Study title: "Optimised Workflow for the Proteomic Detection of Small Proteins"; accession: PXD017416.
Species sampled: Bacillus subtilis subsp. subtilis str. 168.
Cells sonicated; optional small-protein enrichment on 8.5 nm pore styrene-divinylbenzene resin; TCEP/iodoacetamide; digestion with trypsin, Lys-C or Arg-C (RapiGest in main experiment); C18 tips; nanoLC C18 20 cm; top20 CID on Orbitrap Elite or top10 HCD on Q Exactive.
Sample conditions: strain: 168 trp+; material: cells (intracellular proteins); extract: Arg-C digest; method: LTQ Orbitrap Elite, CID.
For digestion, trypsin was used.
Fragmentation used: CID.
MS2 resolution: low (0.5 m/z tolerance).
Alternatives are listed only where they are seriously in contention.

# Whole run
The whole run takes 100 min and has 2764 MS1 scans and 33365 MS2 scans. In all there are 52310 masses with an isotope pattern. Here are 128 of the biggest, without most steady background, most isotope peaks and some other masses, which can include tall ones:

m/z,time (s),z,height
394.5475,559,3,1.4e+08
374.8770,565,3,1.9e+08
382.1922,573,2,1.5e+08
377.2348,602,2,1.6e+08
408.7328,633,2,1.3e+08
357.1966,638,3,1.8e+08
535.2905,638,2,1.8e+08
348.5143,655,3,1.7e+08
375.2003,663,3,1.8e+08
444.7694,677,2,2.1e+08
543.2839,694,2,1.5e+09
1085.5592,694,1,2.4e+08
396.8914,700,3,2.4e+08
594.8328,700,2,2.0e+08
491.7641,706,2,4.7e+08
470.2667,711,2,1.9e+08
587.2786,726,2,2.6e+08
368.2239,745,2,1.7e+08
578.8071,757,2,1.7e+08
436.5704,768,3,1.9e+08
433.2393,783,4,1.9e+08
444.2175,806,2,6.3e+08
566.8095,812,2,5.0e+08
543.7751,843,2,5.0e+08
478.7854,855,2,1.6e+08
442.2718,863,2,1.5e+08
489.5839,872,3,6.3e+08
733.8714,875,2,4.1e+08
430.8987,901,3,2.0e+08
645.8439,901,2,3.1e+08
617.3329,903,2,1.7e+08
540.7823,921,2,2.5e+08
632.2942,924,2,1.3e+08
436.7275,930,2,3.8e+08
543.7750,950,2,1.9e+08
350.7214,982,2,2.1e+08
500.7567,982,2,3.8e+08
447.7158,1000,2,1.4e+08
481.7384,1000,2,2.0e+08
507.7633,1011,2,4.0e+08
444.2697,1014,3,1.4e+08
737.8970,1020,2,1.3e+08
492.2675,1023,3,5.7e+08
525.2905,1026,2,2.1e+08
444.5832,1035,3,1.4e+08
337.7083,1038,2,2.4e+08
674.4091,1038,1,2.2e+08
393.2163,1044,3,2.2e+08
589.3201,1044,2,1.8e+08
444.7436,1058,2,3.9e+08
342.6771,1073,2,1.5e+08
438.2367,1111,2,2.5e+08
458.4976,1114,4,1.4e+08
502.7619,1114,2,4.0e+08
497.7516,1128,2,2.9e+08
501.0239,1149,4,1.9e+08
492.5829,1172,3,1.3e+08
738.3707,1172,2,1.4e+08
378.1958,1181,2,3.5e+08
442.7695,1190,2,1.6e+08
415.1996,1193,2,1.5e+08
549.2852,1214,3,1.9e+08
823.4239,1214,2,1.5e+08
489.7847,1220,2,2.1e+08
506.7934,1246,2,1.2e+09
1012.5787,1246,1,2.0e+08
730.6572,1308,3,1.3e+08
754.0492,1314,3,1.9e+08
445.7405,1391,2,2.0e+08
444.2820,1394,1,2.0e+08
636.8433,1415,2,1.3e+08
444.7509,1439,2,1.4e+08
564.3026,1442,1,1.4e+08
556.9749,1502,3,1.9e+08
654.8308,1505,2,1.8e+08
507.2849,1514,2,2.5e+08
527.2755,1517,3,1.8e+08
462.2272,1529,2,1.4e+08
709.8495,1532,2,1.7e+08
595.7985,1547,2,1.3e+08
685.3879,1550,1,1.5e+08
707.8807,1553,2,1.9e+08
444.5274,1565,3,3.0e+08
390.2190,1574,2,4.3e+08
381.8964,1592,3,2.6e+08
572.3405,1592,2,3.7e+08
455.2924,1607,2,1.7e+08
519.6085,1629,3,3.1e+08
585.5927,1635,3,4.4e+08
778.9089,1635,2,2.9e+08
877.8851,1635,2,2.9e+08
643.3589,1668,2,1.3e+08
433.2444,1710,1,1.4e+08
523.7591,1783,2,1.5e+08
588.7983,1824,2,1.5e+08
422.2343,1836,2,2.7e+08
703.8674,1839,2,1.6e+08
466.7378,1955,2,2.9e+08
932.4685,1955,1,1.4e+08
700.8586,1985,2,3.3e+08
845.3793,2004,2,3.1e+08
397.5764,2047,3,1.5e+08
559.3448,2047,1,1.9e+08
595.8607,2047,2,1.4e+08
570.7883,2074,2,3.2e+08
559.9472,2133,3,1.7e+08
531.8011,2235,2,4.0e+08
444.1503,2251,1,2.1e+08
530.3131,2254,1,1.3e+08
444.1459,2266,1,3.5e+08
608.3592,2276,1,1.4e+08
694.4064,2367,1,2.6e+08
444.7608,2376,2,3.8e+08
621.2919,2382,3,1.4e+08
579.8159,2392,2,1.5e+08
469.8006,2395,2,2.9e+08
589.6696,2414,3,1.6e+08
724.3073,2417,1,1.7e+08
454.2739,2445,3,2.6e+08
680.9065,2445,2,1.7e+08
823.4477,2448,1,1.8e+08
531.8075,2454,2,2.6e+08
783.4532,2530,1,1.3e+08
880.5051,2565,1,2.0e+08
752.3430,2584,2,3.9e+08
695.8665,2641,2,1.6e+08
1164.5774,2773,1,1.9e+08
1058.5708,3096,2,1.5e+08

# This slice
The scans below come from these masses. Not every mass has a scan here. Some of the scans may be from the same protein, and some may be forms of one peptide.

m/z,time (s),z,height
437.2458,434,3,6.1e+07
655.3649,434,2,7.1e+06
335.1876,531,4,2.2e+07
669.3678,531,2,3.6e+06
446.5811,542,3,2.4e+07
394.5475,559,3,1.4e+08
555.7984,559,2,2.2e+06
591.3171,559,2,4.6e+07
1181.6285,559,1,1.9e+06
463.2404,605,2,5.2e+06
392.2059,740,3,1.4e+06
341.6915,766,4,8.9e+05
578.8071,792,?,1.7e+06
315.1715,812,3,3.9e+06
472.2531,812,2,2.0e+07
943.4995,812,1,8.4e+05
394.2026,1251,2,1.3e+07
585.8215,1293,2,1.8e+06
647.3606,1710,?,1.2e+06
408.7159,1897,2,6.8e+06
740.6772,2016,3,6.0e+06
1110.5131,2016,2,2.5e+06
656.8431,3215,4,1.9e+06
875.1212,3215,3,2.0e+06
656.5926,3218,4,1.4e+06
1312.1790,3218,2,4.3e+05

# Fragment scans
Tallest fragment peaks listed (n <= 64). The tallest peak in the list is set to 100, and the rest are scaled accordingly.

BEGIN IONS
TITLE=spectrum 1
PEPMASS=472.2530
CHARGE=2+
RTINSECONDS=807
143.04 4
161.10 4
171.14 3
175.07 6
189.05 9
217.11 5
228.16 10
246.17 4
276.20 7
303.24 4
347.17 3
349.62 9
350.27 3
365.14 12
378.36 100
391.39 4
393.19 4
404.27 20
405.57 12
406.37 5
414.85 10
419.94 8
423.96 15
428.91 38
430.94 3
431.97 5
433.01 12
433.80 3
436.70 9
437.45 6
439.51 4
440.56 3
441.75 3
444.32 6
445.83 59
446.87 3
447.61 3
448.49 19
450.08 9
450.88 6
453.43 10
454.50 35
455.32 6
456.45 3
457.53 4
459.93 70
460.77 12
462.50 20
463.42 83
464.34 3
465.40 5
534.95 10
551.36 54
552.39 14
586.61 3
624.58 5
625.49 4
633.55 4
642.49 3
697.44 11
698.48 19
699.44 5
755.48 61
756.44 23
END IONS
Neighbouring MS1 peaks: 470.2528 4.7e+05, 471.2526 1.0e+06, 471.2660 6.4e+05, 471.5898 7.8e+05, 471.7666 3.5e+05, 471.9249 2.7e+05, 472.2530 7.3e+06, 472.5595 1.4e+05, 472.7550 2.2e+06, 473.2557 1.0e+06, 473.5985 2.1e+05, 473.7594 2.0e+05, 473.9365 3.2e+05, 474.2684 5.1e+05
Labelled peaks:
y1	175.07
y2	303.24
y3	404.27
y4	551.36
y5	698.48
y6	755.48
y6^2	378.36
y7^2	428.91
b2	189.05
b3	246.17
b4	393.19
y7-18^2	419.94
b2-18	171.14
b3-18	228.16
a2	161.10
precursor-18^2	463.42
y4 isotope	552.39
y5 isotope	699.44
y6 isotope	756.44
Match: STGFFTKR (0.99)

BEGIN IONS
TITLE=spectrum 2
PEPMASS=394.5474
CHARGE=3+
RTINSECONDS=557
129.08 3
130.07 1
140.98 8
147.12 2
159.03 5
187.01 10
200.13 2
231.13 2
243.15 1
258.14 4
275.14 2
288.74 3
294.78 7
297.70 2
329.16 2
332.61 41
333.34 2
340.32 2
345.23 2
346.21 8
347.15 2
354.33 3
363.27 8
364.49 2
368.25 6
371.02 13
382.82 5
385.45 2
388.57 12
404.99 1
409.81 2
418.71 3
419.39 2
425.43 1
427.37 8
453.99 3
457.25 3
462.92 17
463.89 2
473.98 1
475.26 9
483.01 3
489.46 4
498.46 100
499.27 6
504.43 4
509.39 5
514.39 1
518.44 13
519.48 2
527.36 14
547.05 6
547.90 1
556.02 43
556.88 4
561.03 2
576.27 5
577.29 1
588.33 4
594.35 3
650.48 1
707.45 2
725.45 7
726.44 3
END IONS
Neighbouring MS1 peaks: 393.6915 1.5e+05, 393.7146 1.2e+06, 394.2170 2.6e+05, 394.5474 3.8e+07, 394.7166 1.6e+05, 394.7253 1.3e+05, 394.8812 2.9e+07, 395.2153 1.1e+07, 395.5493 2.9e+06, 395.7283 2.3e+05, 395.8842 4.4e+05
Labelled peaks:
y4	346.21
y5	475.26
y6	588.33
y6^2	294.78
y7	725.45
y7^2	363.27
y8^2	427.37
y9^2	462.92
y10^2	498.46
y10^3	332.61
y11^2	556.02
y11^3	371.02
b2	187.01
b6	594.35
b7	707.45
b11^2	518.44
b6-18	576.27
a2	159.03
precursor-18^3	388.57
b6-18 isotope	577.29
y7 isotope	726.44
Match: ADAAKHLEAGAK (0.99)

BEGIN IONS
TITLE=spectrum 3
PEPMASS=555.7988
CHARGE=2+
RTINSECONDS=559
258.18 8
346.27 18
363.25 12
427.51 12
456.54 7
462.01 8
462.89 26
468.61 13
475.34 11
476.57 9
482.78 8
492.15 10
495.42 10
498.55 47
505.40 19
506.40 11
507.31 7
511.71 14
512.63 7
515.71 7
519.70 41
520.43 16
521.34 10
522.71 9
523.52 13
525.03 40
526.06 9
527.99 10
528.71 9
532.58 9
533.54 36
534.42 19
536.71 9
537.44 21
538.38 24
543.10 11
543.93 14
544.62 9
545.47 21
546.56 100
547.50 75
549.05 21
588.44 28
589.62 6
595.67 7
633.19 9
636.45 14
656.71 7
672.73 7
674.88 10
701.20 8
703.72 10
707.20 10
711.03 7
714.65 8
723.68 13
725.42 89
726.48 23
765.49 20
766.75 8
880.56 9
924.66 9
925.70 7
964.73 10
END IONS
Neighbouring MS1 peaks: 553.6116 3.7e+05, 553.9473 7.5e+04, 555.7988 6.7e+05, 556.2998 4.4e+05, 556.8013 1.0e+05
Compared with scan 2, this peptide measures about 71.04 Da lighter. The two peak together, so the shorter may have broken off the longer in the ion source. The peaks in common include that scan's y4, y5, y6, y7, y7^2, y8^2, y9^2 and y10^2. Moved by the same mass: scan 2's b7 to 636.45 (b6 here).
Labelled peaks:
y4	346.27
y5	475.34
y6	588.44
y7	725.42
y7^2	363.25
y8^2	427.51
y9	924.66
y9^2	462.89
y10^2	498.55
b3	258.18
b6	636.45
b7	765.49
b5-18	505.40
precursor-18^2	546.56
y6 isotope	589.62
y7 isotope	726.48
y9 isotope	925.70
Match: DAAKHLEAGAK (0.99)

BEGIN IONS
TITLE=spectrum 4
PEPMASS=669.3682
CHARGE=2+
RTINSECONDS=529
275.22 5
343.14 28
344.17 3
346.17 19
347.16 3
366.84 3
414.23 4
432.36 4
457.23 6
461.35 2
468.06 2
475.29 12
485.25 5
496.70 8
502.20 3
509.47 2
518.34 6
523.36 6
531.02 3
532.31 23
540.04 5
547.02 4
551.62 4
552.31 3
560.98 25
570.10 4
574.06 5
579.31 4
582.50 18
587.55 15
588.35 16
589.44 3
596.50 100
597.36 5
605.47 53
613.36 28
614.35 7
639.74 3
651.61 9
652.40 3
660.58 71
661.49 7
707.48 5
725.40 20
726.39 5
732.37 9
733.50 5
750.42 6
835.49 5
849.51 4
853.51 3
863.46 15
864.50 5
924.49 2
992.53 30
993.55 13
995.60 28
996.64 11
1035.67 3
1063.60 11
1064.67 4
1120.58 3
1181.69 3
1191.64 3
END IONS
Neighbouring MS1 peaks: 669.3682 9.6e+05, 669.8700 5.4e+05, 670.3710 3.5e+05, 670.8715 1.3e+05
Compared with scan 2, the neutral mass is about 156.10 Da heavier. Shared peaks include that scan's y4, y5, y6 and y7. Shifted by that mass, divided by the ion's charge: that scan's b2 to 343.14 (b3 here), b6 to 750.42 (b7 here), b7 to 863.46 (b8 here), b11^2 to 596.50 (b12^2 here).
Labelled peaks:
y3	275.22
y4	346.17
y5	475.29
y6	588.35
y7	725.40
y8	853.51
y9	924.49
y10	995.60
y12	1181.69
b3	343.14
b4	414.23
b5	485.25
b6	613.36
b7	750.42
b8	863.46
b9	992.53
b9^2	496.70
b10	1063.60
b10^2	532.31
b11	1120.58
b11^2	560.98
b12	1191.64
b12^2	596.50
y7-18	707.48
y12-18^2	582.50
b7-18	732.37
precursor-18^2	660.58
y6 isotope	589.44
b6 isotope	614.35
y7 isotope	726.39
b8 isotope	864.50
b9 isotope	993.55
y10 isotope	996.64
b10 isotope	1064.67
Match: RADAAKHLEAGAK (0.99)

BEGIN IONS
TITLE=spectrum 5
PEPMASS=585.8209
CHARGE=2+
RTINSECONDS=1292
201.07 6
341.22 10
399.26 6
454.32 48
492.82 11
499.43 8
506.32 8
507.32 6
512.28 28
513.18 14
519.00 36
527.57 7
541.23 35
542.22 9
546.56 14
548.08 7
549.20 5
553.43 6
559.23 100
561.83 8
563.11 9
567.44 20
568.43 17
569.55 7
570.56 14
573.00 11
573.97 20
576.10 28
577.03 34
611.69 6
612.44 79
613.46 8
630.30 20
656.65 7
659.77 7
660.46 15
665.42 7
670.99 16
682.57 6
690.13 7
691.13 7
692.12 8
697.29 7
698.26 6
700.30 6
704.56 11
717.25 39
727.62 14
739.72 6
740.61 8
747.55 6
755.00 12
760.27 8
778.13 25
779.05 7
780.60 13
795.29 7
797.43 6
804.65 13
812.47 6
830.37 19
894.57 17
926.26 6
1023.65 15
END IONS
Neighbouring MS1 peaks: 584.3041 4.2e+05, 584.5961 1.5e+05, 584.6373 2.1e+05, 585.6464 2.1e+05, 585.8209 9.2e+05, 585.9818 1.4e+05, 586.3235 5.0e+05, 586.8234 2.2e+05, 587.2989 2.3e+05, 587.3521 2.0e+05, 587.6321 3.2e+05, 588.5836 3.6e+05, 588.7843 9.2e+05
Labelled peaks:
y5	559.23
y6	630.30
y7	717.25
y8	830.37
b3	341.22
b4	454.32
b6	612.44
b8	780.60
b9	894.57
b10	1023.65
b10^2	512.28
y7-17	700.30
y8-18	812.47
b5 or y5-18	541.23
precursor-18^2	577.03
b6 isotope	613.46
Match: KVIISAPANEE (0.99)

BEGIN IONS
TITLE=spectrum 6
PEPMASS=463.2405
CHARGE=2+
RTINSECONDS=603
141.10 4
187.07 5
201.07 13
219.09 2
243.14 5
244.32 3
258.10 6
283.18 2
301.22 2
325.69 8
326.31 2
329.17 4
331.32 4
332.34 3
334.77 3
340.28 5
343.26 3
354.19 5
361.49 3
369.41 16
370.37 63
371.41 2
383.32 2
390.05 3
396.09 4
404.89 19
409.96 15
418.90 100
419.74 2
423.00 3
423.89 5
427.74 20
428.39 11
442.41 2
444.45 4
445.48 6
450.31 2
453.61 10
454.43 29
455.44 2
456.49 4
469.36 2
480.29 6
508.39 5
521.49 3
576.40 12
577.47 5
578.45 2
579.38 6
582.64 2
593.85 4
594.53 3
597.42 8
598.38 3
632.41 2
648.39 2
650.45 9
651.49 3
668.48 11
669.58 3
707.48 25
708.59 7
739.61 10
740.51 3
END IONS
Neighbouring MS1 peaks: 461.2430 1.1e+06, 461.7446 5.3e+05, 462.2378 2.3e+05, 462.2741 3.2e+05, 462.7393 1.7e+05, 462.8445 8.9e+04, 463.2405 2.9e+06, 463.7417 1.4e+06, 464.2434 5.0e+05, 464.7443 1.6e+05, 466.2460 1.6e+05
Against scan 2, the neutral mass is about 256.15 Da lighter. The peaks in common include that scan's b2 and b7. Moved by the same mass, divided by the ion's charge: that scan's y5 to 219.09 (y2 here), y7 to 469.36 (y4 here), y10^2 to 370.37 (y7^2 here), y11^2 to 427.74 (y8^2 here).
Labelled peaks:
y2	219.09
y4	469.36
y5	597.42
y6	668.48
y7	739.61
y7^2	370.37
y8^2	427.74
b2	187.07
b3	258.10
b4	329.17
b7	707.48
y2-18	201.07
y5-18	579.38
y6-18	650.45
b6-18	576.40
b8^2 or y8-18^2	418.90
precursor-18^2	454.43
y5 isotope	598.38
y6 isotope	669.58
b7 isotope	708.59
y7 isotope	740.51
Match: ADAAKHLEA (0.99)

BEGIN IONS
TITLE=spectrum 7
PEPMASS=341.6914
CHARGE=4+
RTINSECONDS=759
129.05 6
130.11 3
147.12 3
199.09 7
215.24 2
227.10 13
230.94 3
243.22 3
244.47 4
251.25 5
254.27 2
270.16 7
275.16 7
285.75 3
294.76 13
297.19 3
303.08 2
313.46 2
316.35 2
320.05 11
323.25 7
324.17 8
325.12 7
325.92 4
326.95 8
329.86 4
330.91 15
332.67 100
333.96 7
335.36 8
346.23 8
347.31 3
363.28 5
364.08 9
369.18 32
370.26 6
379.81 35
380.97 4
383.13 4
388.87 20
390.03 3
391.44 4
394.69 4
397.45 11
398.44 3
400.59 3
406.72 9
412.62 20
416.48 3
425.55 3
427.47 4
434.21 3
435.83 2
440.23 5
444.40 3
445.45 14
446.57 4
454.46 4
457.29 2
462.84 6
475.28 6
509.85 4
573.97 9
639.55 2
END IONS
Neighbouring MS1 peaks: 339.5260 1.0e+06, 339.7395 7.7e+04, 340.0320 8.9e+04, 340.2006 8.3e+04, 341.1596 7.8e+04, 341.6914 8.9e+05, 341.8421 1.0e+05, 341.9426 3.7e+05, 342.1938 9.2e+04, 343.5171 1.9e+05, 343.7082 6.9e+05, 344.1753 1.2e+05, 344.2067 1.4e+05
Relative to scan 4, the neutral mass is about 26.01 Da heavier. Recurring here: that scan's y3, y4 and y5. Moved by the same mass, divided by the ion's charge: scan 4's b3 to 369.18, b4 to 440.23, b11^2 to 573.97.
Labelled peaks:
y1	147.12
y3	275.16
y4	346.23
y5	475.28
y6^2	294.76
y10^3	332.67
b2	254.27
b3	369.18
b4	440.23
b6^2	320.05
b7^2	388.87
b8^2	445.45
b10^3	364.08
b11^2	573.97
b12^3	406.72
b7-18^2	379.81
b3 isotope	370.26
Match: (+26)-RADAAKHLEAGAK (0.80)

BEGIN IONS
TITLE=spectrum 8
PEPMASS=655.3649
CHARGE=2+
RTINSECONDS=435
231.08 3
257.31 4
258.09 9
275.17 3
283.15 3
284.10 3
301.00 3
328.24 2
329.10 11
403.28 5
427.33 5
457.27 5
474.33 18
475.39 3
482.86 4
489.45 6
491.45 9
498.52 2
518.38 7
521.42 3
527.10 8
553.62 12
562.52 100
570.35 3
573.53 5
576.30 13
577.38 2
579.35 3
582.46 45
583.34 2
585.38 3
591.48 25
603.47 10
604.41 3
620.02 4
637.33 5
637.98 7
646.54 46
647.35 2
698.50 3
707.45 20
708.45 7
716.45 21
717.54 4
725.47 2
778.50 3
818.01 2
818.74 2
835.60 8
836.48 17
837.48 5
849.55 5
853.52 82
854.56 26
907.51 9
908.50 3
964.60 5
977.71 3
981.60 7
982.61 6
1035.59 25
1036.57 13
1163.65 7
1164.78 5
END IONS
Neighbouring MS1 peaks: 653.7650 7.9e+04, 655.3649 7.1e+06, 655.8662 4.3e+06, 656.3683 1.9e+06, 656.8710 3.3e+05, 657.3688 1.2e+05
Relative to scan 2, the neutral mass is about 128.09 Da heavier. The peaks in common include that scan's b7. Moved by the same mass, divided by the ion's charge: that scan's b11^2 to 582.46 (b12^2 here), y4 to 474.33 (y5 here), y5 to 603.47 (y6 here), y6 to 716.45 (y7 here), y7 to 853.52 (y8 here).
Labelled peaks:
y2	275.17
y4	403.28
y5	474.33
y6	603.47
y7	716.45
y8	853.52
y8^2	427.33
y9	981.60
y9^2	491.45
y10^2	527.10
y11^2	562.52
y12^2	620.02
b3	258.09
b4	329.10
b7	707.45
b8	836.48
b9	907.51
b11	1035.59
b12	1163.65
b12^2	582.46
y2-18	257.31
y3-18	328.24
y6-18	585.38
y7-18	698.50
b6-18	576.30
precursor-18^2	646.54
y5 isotope	475.39
y6 isotope	604.41
b7 isotope	708.45
y7 isotope	717.54
b8 isotope	837.48
y8 isotope	854.56
b9 isotope	908.50
b11 isotope	1036.57
b12 isotope	1164.78
Match: ADAAKHLEAGAKK (0.99)

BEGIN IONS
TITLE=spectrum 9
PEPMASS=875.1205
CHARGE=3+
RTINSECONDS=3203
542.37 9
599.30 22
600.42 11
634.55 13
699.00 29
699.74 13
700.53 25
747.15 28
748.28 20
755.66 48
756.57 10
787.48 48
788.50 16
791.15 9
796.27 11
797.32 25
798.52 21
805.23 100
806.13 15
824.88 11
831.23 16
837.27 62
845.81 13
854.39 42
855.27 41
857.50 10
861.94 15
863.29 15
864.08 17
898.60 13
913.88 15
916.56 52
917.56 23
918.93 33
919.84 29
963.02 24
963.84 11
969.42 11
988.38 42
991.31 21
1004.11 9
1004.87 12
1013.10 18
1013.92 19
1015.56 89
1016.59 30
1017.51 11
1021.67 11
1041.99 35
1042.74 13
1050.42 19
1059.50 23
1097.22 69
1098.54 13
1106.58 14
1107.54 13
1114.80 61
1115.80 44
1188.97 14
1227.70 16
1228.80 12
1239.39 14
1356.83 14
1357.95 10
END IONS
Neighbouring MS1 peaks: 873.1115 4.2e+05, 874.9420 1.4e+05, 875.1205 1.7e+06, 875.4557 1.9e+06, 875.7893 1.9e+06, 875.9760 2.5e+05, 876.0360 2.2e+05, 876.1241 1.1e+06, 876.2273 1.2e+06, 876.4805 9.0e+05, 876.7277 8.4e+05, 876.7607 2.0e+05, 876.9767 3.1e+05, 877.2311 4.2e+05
Labelled peaks:
y4	542.37
y5	599.30
y6	700.53
y7	787.48
y8	916.56
y9	1015.56
y10	1114.80
y11	1227.70
y12	1356.83
y17^2	913.88
y19^2	1050.42
y23^3	837.27
b12^2	634.55
b13^2	699.00
b14^2	755.66
b15^2	805.23
b16^2	854.39
b17^2	918.93
b19^2	1013.10
b20^2	1041.99
b22^2	1188.97
b23^2	1239.39
y8-18	898.60
y5 isotope	600.42
y7 isotope	788.50
y8 isotope	917.56
y9 isotope	1016.59
y10 isotope	1115.80
y11 isotope	1228.80
y12 isotope	1357.95
Match: DPAKLSWGKQGVEIVVESTGFFTK (0.99)

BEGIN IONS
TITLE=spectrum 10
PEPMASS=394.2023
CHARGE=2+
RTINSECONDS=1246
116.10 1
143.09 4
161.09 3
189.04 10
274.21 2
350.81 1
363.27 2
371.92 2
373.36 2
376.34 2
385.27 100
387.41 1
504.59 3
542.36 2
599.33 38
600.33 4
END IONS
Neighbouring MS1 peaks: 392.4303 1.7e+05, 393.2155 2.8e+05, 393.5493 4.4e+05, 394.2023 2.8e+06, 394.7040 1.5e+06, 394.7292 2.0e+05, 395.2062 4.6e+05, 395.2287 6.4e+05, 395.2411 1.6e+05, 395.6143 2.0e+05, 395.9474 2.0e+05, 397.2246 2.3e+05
Labelled peaks:
y5	599.33
b2	189.04
a2	161.09
precursor-18^2	385.27
y5 isotope	600.33
Match: STGFFTK (0.95)

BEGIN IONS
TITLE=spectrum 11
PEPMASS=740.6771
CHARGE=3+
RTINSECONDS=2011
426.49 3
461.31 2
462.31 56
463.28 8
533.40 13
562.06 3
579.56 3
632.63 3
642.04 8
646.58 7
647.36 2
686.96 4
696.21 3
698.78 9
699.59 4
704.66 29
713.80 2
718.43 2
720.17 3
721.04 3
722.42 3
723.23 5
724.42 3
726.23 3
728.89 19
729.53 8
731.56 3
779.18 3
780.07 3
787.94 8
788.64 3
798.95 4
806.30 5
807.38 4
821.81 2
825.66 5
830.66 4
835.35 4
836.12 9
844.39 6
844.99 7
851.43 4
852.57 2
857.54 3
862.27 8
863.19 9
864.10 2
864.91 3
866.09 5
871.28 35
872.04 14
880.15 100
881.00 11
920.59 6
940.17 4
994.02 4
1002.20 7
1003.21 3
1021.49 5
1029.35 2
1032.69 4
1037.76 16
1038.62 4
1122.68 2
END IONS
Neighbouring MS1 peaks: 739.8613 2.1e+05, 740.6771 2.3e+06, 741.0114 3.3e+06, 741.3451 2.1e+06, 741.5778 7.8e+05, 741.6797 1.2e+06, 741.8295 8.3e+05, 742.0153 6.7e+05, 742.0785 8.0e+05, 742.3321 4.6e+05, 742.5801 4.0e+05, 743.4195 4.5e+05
Labelled peaks:
y4	462.31
y5	533.40
y6	646.58
y9	1021.49
y10	1122.68
b8	851.43
b16^2	880.15
b19^2	1037.76
b13-18^2	698.78
b16-18^2	871.28
y4 isotope	463.28
b8 isotope	852.57
Match: NHDVISNASC(cam)TTNC(cam)LAPFAK (0.99)

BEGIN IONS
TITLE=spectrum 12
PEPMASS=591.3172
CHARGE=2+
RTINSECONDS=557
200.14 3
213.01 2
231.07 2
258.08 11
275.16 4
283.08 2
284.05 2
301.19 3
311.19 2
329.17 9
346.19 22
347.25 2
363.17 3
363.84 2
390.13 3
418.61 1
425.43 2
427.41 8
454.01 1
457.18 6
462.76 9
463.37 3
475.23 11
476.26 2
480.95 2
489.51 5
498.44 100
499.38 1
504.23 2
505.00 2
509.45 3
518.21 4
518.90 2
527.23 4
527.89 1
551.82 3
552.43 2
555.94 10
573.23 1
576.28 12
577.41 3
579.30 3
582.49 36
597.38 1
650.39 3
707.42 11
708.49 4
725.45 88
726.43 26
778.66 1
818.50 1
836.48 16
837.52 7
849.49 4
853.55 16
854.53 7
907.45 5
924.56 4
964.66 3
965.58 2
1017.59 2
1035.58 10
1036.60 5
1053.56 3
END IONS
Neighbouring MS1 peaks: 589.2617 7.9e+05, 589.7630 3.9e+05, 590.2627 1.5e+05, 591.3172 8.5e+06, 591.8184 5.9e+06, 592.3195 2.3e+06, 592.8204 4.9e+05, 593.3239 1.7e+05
Same neutral mass as scan 2, in a different charge state and at about the same time. Shared peaks include that scan's y4, y5, y7, y7^2, y8^2, y9^2, y10^2 and y11^2.
Labelled peaks:
y3	275.16
y4	346.19
y5	475.23
y7	725.45
y7^2	363.17
y8	853.55
y8^2	427.41
y9	924.56
y9^2	462.76
y10^2	498.44
y11^2	555.94
b3	258.08
b4	329.17
b7	707.42
b8	836.48
b9	907.45
b11	1035.58
y2-18	200.14
b4-18	311.19
b6-18	576.28
a4	301.19
precursor-18^2	582.49
y5 isotope	476.26
y7 isotope	726.43
b8 isotope	837.52
y8 isotope	854.53
b11 isotope	1036.60
Match: ADAAKHLEAGAK (0.99)

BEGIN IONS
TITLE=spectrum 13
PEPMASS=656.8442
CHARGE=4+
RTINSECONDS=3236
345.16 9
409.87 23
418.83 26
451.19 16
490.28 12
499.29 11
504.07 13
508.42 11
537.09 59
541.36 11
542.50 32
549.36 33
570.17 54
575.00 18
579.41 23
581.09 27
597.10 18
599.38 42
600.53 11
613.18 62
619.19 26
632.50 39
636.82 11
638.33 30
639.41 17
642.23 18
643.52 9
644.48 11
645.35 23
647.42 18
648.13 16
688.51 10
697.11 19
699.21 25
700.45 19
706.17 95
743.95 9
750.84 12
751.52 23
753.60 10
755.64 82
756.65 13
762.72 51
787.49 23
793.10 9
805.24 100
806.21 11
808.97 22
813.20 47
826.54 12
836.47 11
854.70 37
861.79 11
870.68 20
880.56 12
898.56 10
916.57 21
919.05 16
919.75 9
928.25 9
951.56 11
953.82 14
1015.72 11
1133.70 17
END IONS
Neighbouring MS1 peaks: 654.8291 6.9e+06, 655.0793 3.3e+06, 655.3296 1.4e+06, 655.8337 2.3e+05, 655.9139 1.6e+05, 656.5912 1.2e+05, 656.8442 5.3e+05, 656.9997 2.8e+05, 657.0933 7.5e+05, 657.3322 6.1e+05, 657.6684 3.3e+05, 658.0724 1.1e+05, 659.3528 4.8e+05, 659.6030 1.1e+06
Labelled peaks:
y4	542.50
y5	599.38
y7	787.49
y8	916.57
y9	1015.72
b13^2	699.21
b14^2	755.64
b15^2	805.24
b15^3	537.09
b16^2	854.70
b16^3	570.17
b17^2	919.05
b17^3	613.18
y8-18	898.56
b5-17 or y9^2	508.42
y5 isotope	600.53
Match: DPAKLSWGKQGVEIVVESTGFFTK via the M+1 peak (0.90); alternatively DPAKLSWGKQ(deam)GVEIVVESTGFFTK (0.05)

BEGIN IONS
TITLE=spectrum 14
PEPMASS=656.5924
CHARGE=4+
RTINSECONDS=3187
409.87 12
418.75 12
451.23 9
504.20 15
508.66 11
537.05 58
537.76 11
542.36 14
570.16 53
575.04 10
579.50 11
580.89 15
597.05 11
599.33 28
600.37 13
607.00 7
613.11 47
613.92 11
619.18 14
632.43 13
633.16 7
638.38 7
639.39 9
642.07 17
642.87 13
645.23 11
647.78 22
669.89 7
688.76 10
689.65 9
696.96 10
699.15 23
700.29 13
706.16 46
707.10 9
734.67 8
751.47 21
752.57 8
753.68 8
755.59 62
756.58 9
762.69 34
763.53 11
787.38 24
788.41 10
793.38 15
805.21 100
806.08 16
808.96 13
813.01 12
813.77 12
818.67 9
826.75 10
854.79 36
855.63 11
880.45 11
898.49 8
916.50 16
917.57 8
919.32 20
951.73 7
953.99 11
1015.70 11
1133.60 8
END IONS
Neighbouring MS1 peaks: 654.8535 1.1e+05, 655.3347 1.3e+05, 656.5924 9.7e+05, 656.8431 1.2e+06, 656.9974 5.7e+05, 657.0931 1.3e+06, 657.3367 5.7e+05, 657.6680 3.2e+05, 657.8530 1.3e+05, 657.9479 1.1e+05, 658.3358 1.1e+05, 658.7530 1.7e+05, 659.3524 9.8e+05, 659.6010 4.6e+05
The same neutral mass as scan 9, at another charge and at about the same time. Recurring here: scan 9's b14^2, b15^2, b16^2, b17^2, y4, y5, y7 and y8.
Labelled peaks:
y4	542.36
y5	599.33
y7	787.38
y8	916.50
b13^2	699.15
b14^2	755.59
b15^2	805.21
b15^3	537.05
b16^2	854.79
b16^3	570.16
b17^2	919.32
b17^3	613.11
y8-18	898.49
y5 isotope	600.37
y7 isotope	788.41
y8 isotope	917.57
Match: DPAKLSWGKQGVEIVVESTGFFTK (0.90)

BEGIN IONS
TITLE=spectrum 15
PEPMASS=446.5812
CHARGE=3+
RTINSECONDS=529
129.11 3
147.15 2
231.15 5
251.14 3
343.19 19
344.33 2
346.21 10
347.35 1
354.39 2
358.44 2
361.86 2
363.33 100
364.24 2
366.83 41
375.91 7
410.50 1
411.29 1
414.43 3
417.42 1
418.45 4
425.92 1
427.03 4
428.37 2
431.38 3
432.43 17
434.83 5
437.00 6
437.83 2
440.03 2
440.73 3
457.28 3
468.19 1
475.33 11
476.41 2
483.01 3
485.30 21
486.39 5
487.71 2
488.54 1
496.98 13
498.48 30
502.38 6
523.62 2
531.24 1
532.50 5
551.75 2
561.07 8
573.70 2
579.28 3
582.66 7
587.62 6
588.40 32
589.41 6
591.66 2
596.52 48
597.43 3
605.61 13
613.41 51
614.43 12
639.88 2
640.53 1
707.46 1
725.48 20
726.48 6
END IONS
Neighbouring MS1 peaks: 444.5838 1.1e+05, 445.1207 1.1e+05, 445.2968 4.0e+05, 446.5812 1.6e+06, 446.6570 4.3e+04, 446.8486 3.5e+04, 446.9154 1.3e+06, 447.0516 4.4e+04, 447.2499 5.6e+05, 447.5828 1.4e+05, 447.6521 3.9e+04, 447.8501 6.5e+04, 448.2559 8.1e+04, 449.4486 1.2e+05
The same neutral mass as scan 4, in a different charge state and at about the same time. Recurring here: scan 4's b9^2, b10^2, b11^2, b12^2, y4, y5, y6 and y7.
Labelled peaks:
y1	147.15
y4	346.21
y5	475.33
y6	588.40
y7	725.48
y7^2	363.33
y10^2	498.48
b3	343.19
b5	485.30
b6	613.41
b7^2	375.91
b8^2	432.43
b9^2	496.98
b10^2	532.50
b11^2	561.07
b12^2	596.52
b7-18^2	366.83
y5 isotope	476.41
b5 isotope	486.39
y6 isotope	589.41
b6 isotope	614.43
y7 isotope	726.48
Match: RADAAKHLEAGAK (0.99)

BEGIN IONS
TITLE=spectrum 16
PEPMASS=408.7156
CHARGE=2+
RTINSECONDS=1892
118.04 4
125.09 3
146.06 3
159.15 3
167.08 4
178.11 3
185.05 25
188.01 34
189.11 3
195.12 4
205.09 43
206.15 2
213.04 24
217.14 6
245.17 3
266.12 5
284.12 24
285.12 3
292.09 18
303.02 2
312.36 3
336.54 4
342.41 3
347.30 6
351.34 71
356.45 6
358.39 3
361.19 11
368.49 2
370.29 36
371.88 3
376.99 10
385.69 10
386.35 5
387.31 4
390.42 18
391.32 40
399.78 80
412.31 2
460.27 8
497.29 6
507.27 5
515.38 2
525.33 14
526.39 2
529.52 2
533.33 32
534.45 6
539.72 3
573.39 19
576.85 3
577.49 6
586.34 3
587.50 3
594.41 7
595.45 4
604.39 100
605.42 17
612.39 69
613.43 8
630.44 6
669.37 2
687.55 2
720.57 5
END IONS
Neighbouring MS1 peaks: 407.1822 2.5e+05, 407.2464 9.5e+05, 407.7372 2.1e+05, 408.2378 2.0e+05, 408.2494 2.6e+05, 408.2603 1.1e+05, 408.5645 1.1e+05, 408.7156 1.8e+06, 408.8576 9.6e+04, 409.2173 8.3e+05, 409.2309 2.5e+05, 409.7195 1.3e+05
Labelled peaks:
y1	205.09
y2	292.09
y4	533.33
y5	604.39
y6^2	351.34
b2	213.04
b3	284.12
b4	412.31
b5	525.33
b6	612.39
y4-18	515.38
y5-18	586.34
b2-18	195.12
b3-18	266.12
b5-18	507.27
b6-18	594.41
a2	185.05
a5	497.29
precursor-18^2	399.78
Imm-W	159.15
b5 isotope	526.39
y4 isotope	534.45
y5 isotope	605.42
b6 isotope	613.43
Match: DPAKLSW (0.99)

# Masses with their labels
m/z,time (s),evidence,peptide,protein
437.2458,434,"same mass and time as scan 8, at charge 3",ADAAKHLEAGAKK,gapA
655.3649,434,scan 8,ADAAKHLEAGAKK,gapA
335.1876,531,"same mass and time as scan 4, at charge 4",RADAAKHLEAGAK,gapA
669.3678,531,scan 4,RADAAKHLEAGAK,gapA
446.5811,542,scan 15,RADAAKHLEAGAK,gapA
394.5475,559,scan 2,ADAAKHLEAGAK,gapA
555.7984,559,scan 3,DAAKHLEAGAK,gapA
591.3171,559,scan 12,ADAAKHLEAGAK,gapA
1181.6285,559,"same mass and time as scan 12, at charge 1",ADAAKHLEAGAK,gapA
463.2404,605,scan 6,ADAAKHLEA,gapA
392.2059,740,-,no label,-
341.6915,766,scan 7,(+26)-RADAAKHLEAGAK (uncertain),"gapA, if the peptide is right"
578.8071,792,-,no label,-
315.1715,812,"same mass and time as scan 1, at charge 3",STGFFTKR,gapA
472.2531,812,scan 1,STGFFTKR,gapA
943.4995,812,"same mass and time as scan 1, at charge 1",STGFFTKR,gapA
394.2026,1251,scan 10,STGFFTK,gapA
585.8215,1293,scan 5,KVIISAPANEE,gapA
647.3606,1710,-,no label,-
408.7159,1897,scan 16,DPAKLSW,gapA
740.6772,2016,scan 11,NHDVISNASC(cam)TTNC(cam)LAPFAK,gapA
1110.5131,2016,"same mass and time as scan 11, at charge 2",NHDVISNASC(cam)TTNC(cam)LAPFAK,gapA
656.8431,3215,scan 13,DPAKLSWGKQGVEIVVESTGFFTK via the M+1 peak,gapA
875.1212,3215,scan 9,DPAKLSWGKQGVEIVVESTGFFTK,gapA
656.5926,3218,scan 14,DPAKLSWGKQGVEIVVESTGFFTK,gapA
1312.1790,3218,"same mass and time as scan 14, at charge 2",DPAKLSWGKQGVEIVVESTGFFTK,gapA

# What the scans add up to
- Scans 1, 2, 3, 4, 5, 6, 8, 9, 10, 11, 12, 13, 14, 15 and 16: 11 peptides of Glyceraldehyde-3-phosphate dehydrogenase 1 (gapA, P09124). These scans cover residues 79-126 and 143-162 of its 335 residues. Scan 7 may belong here too.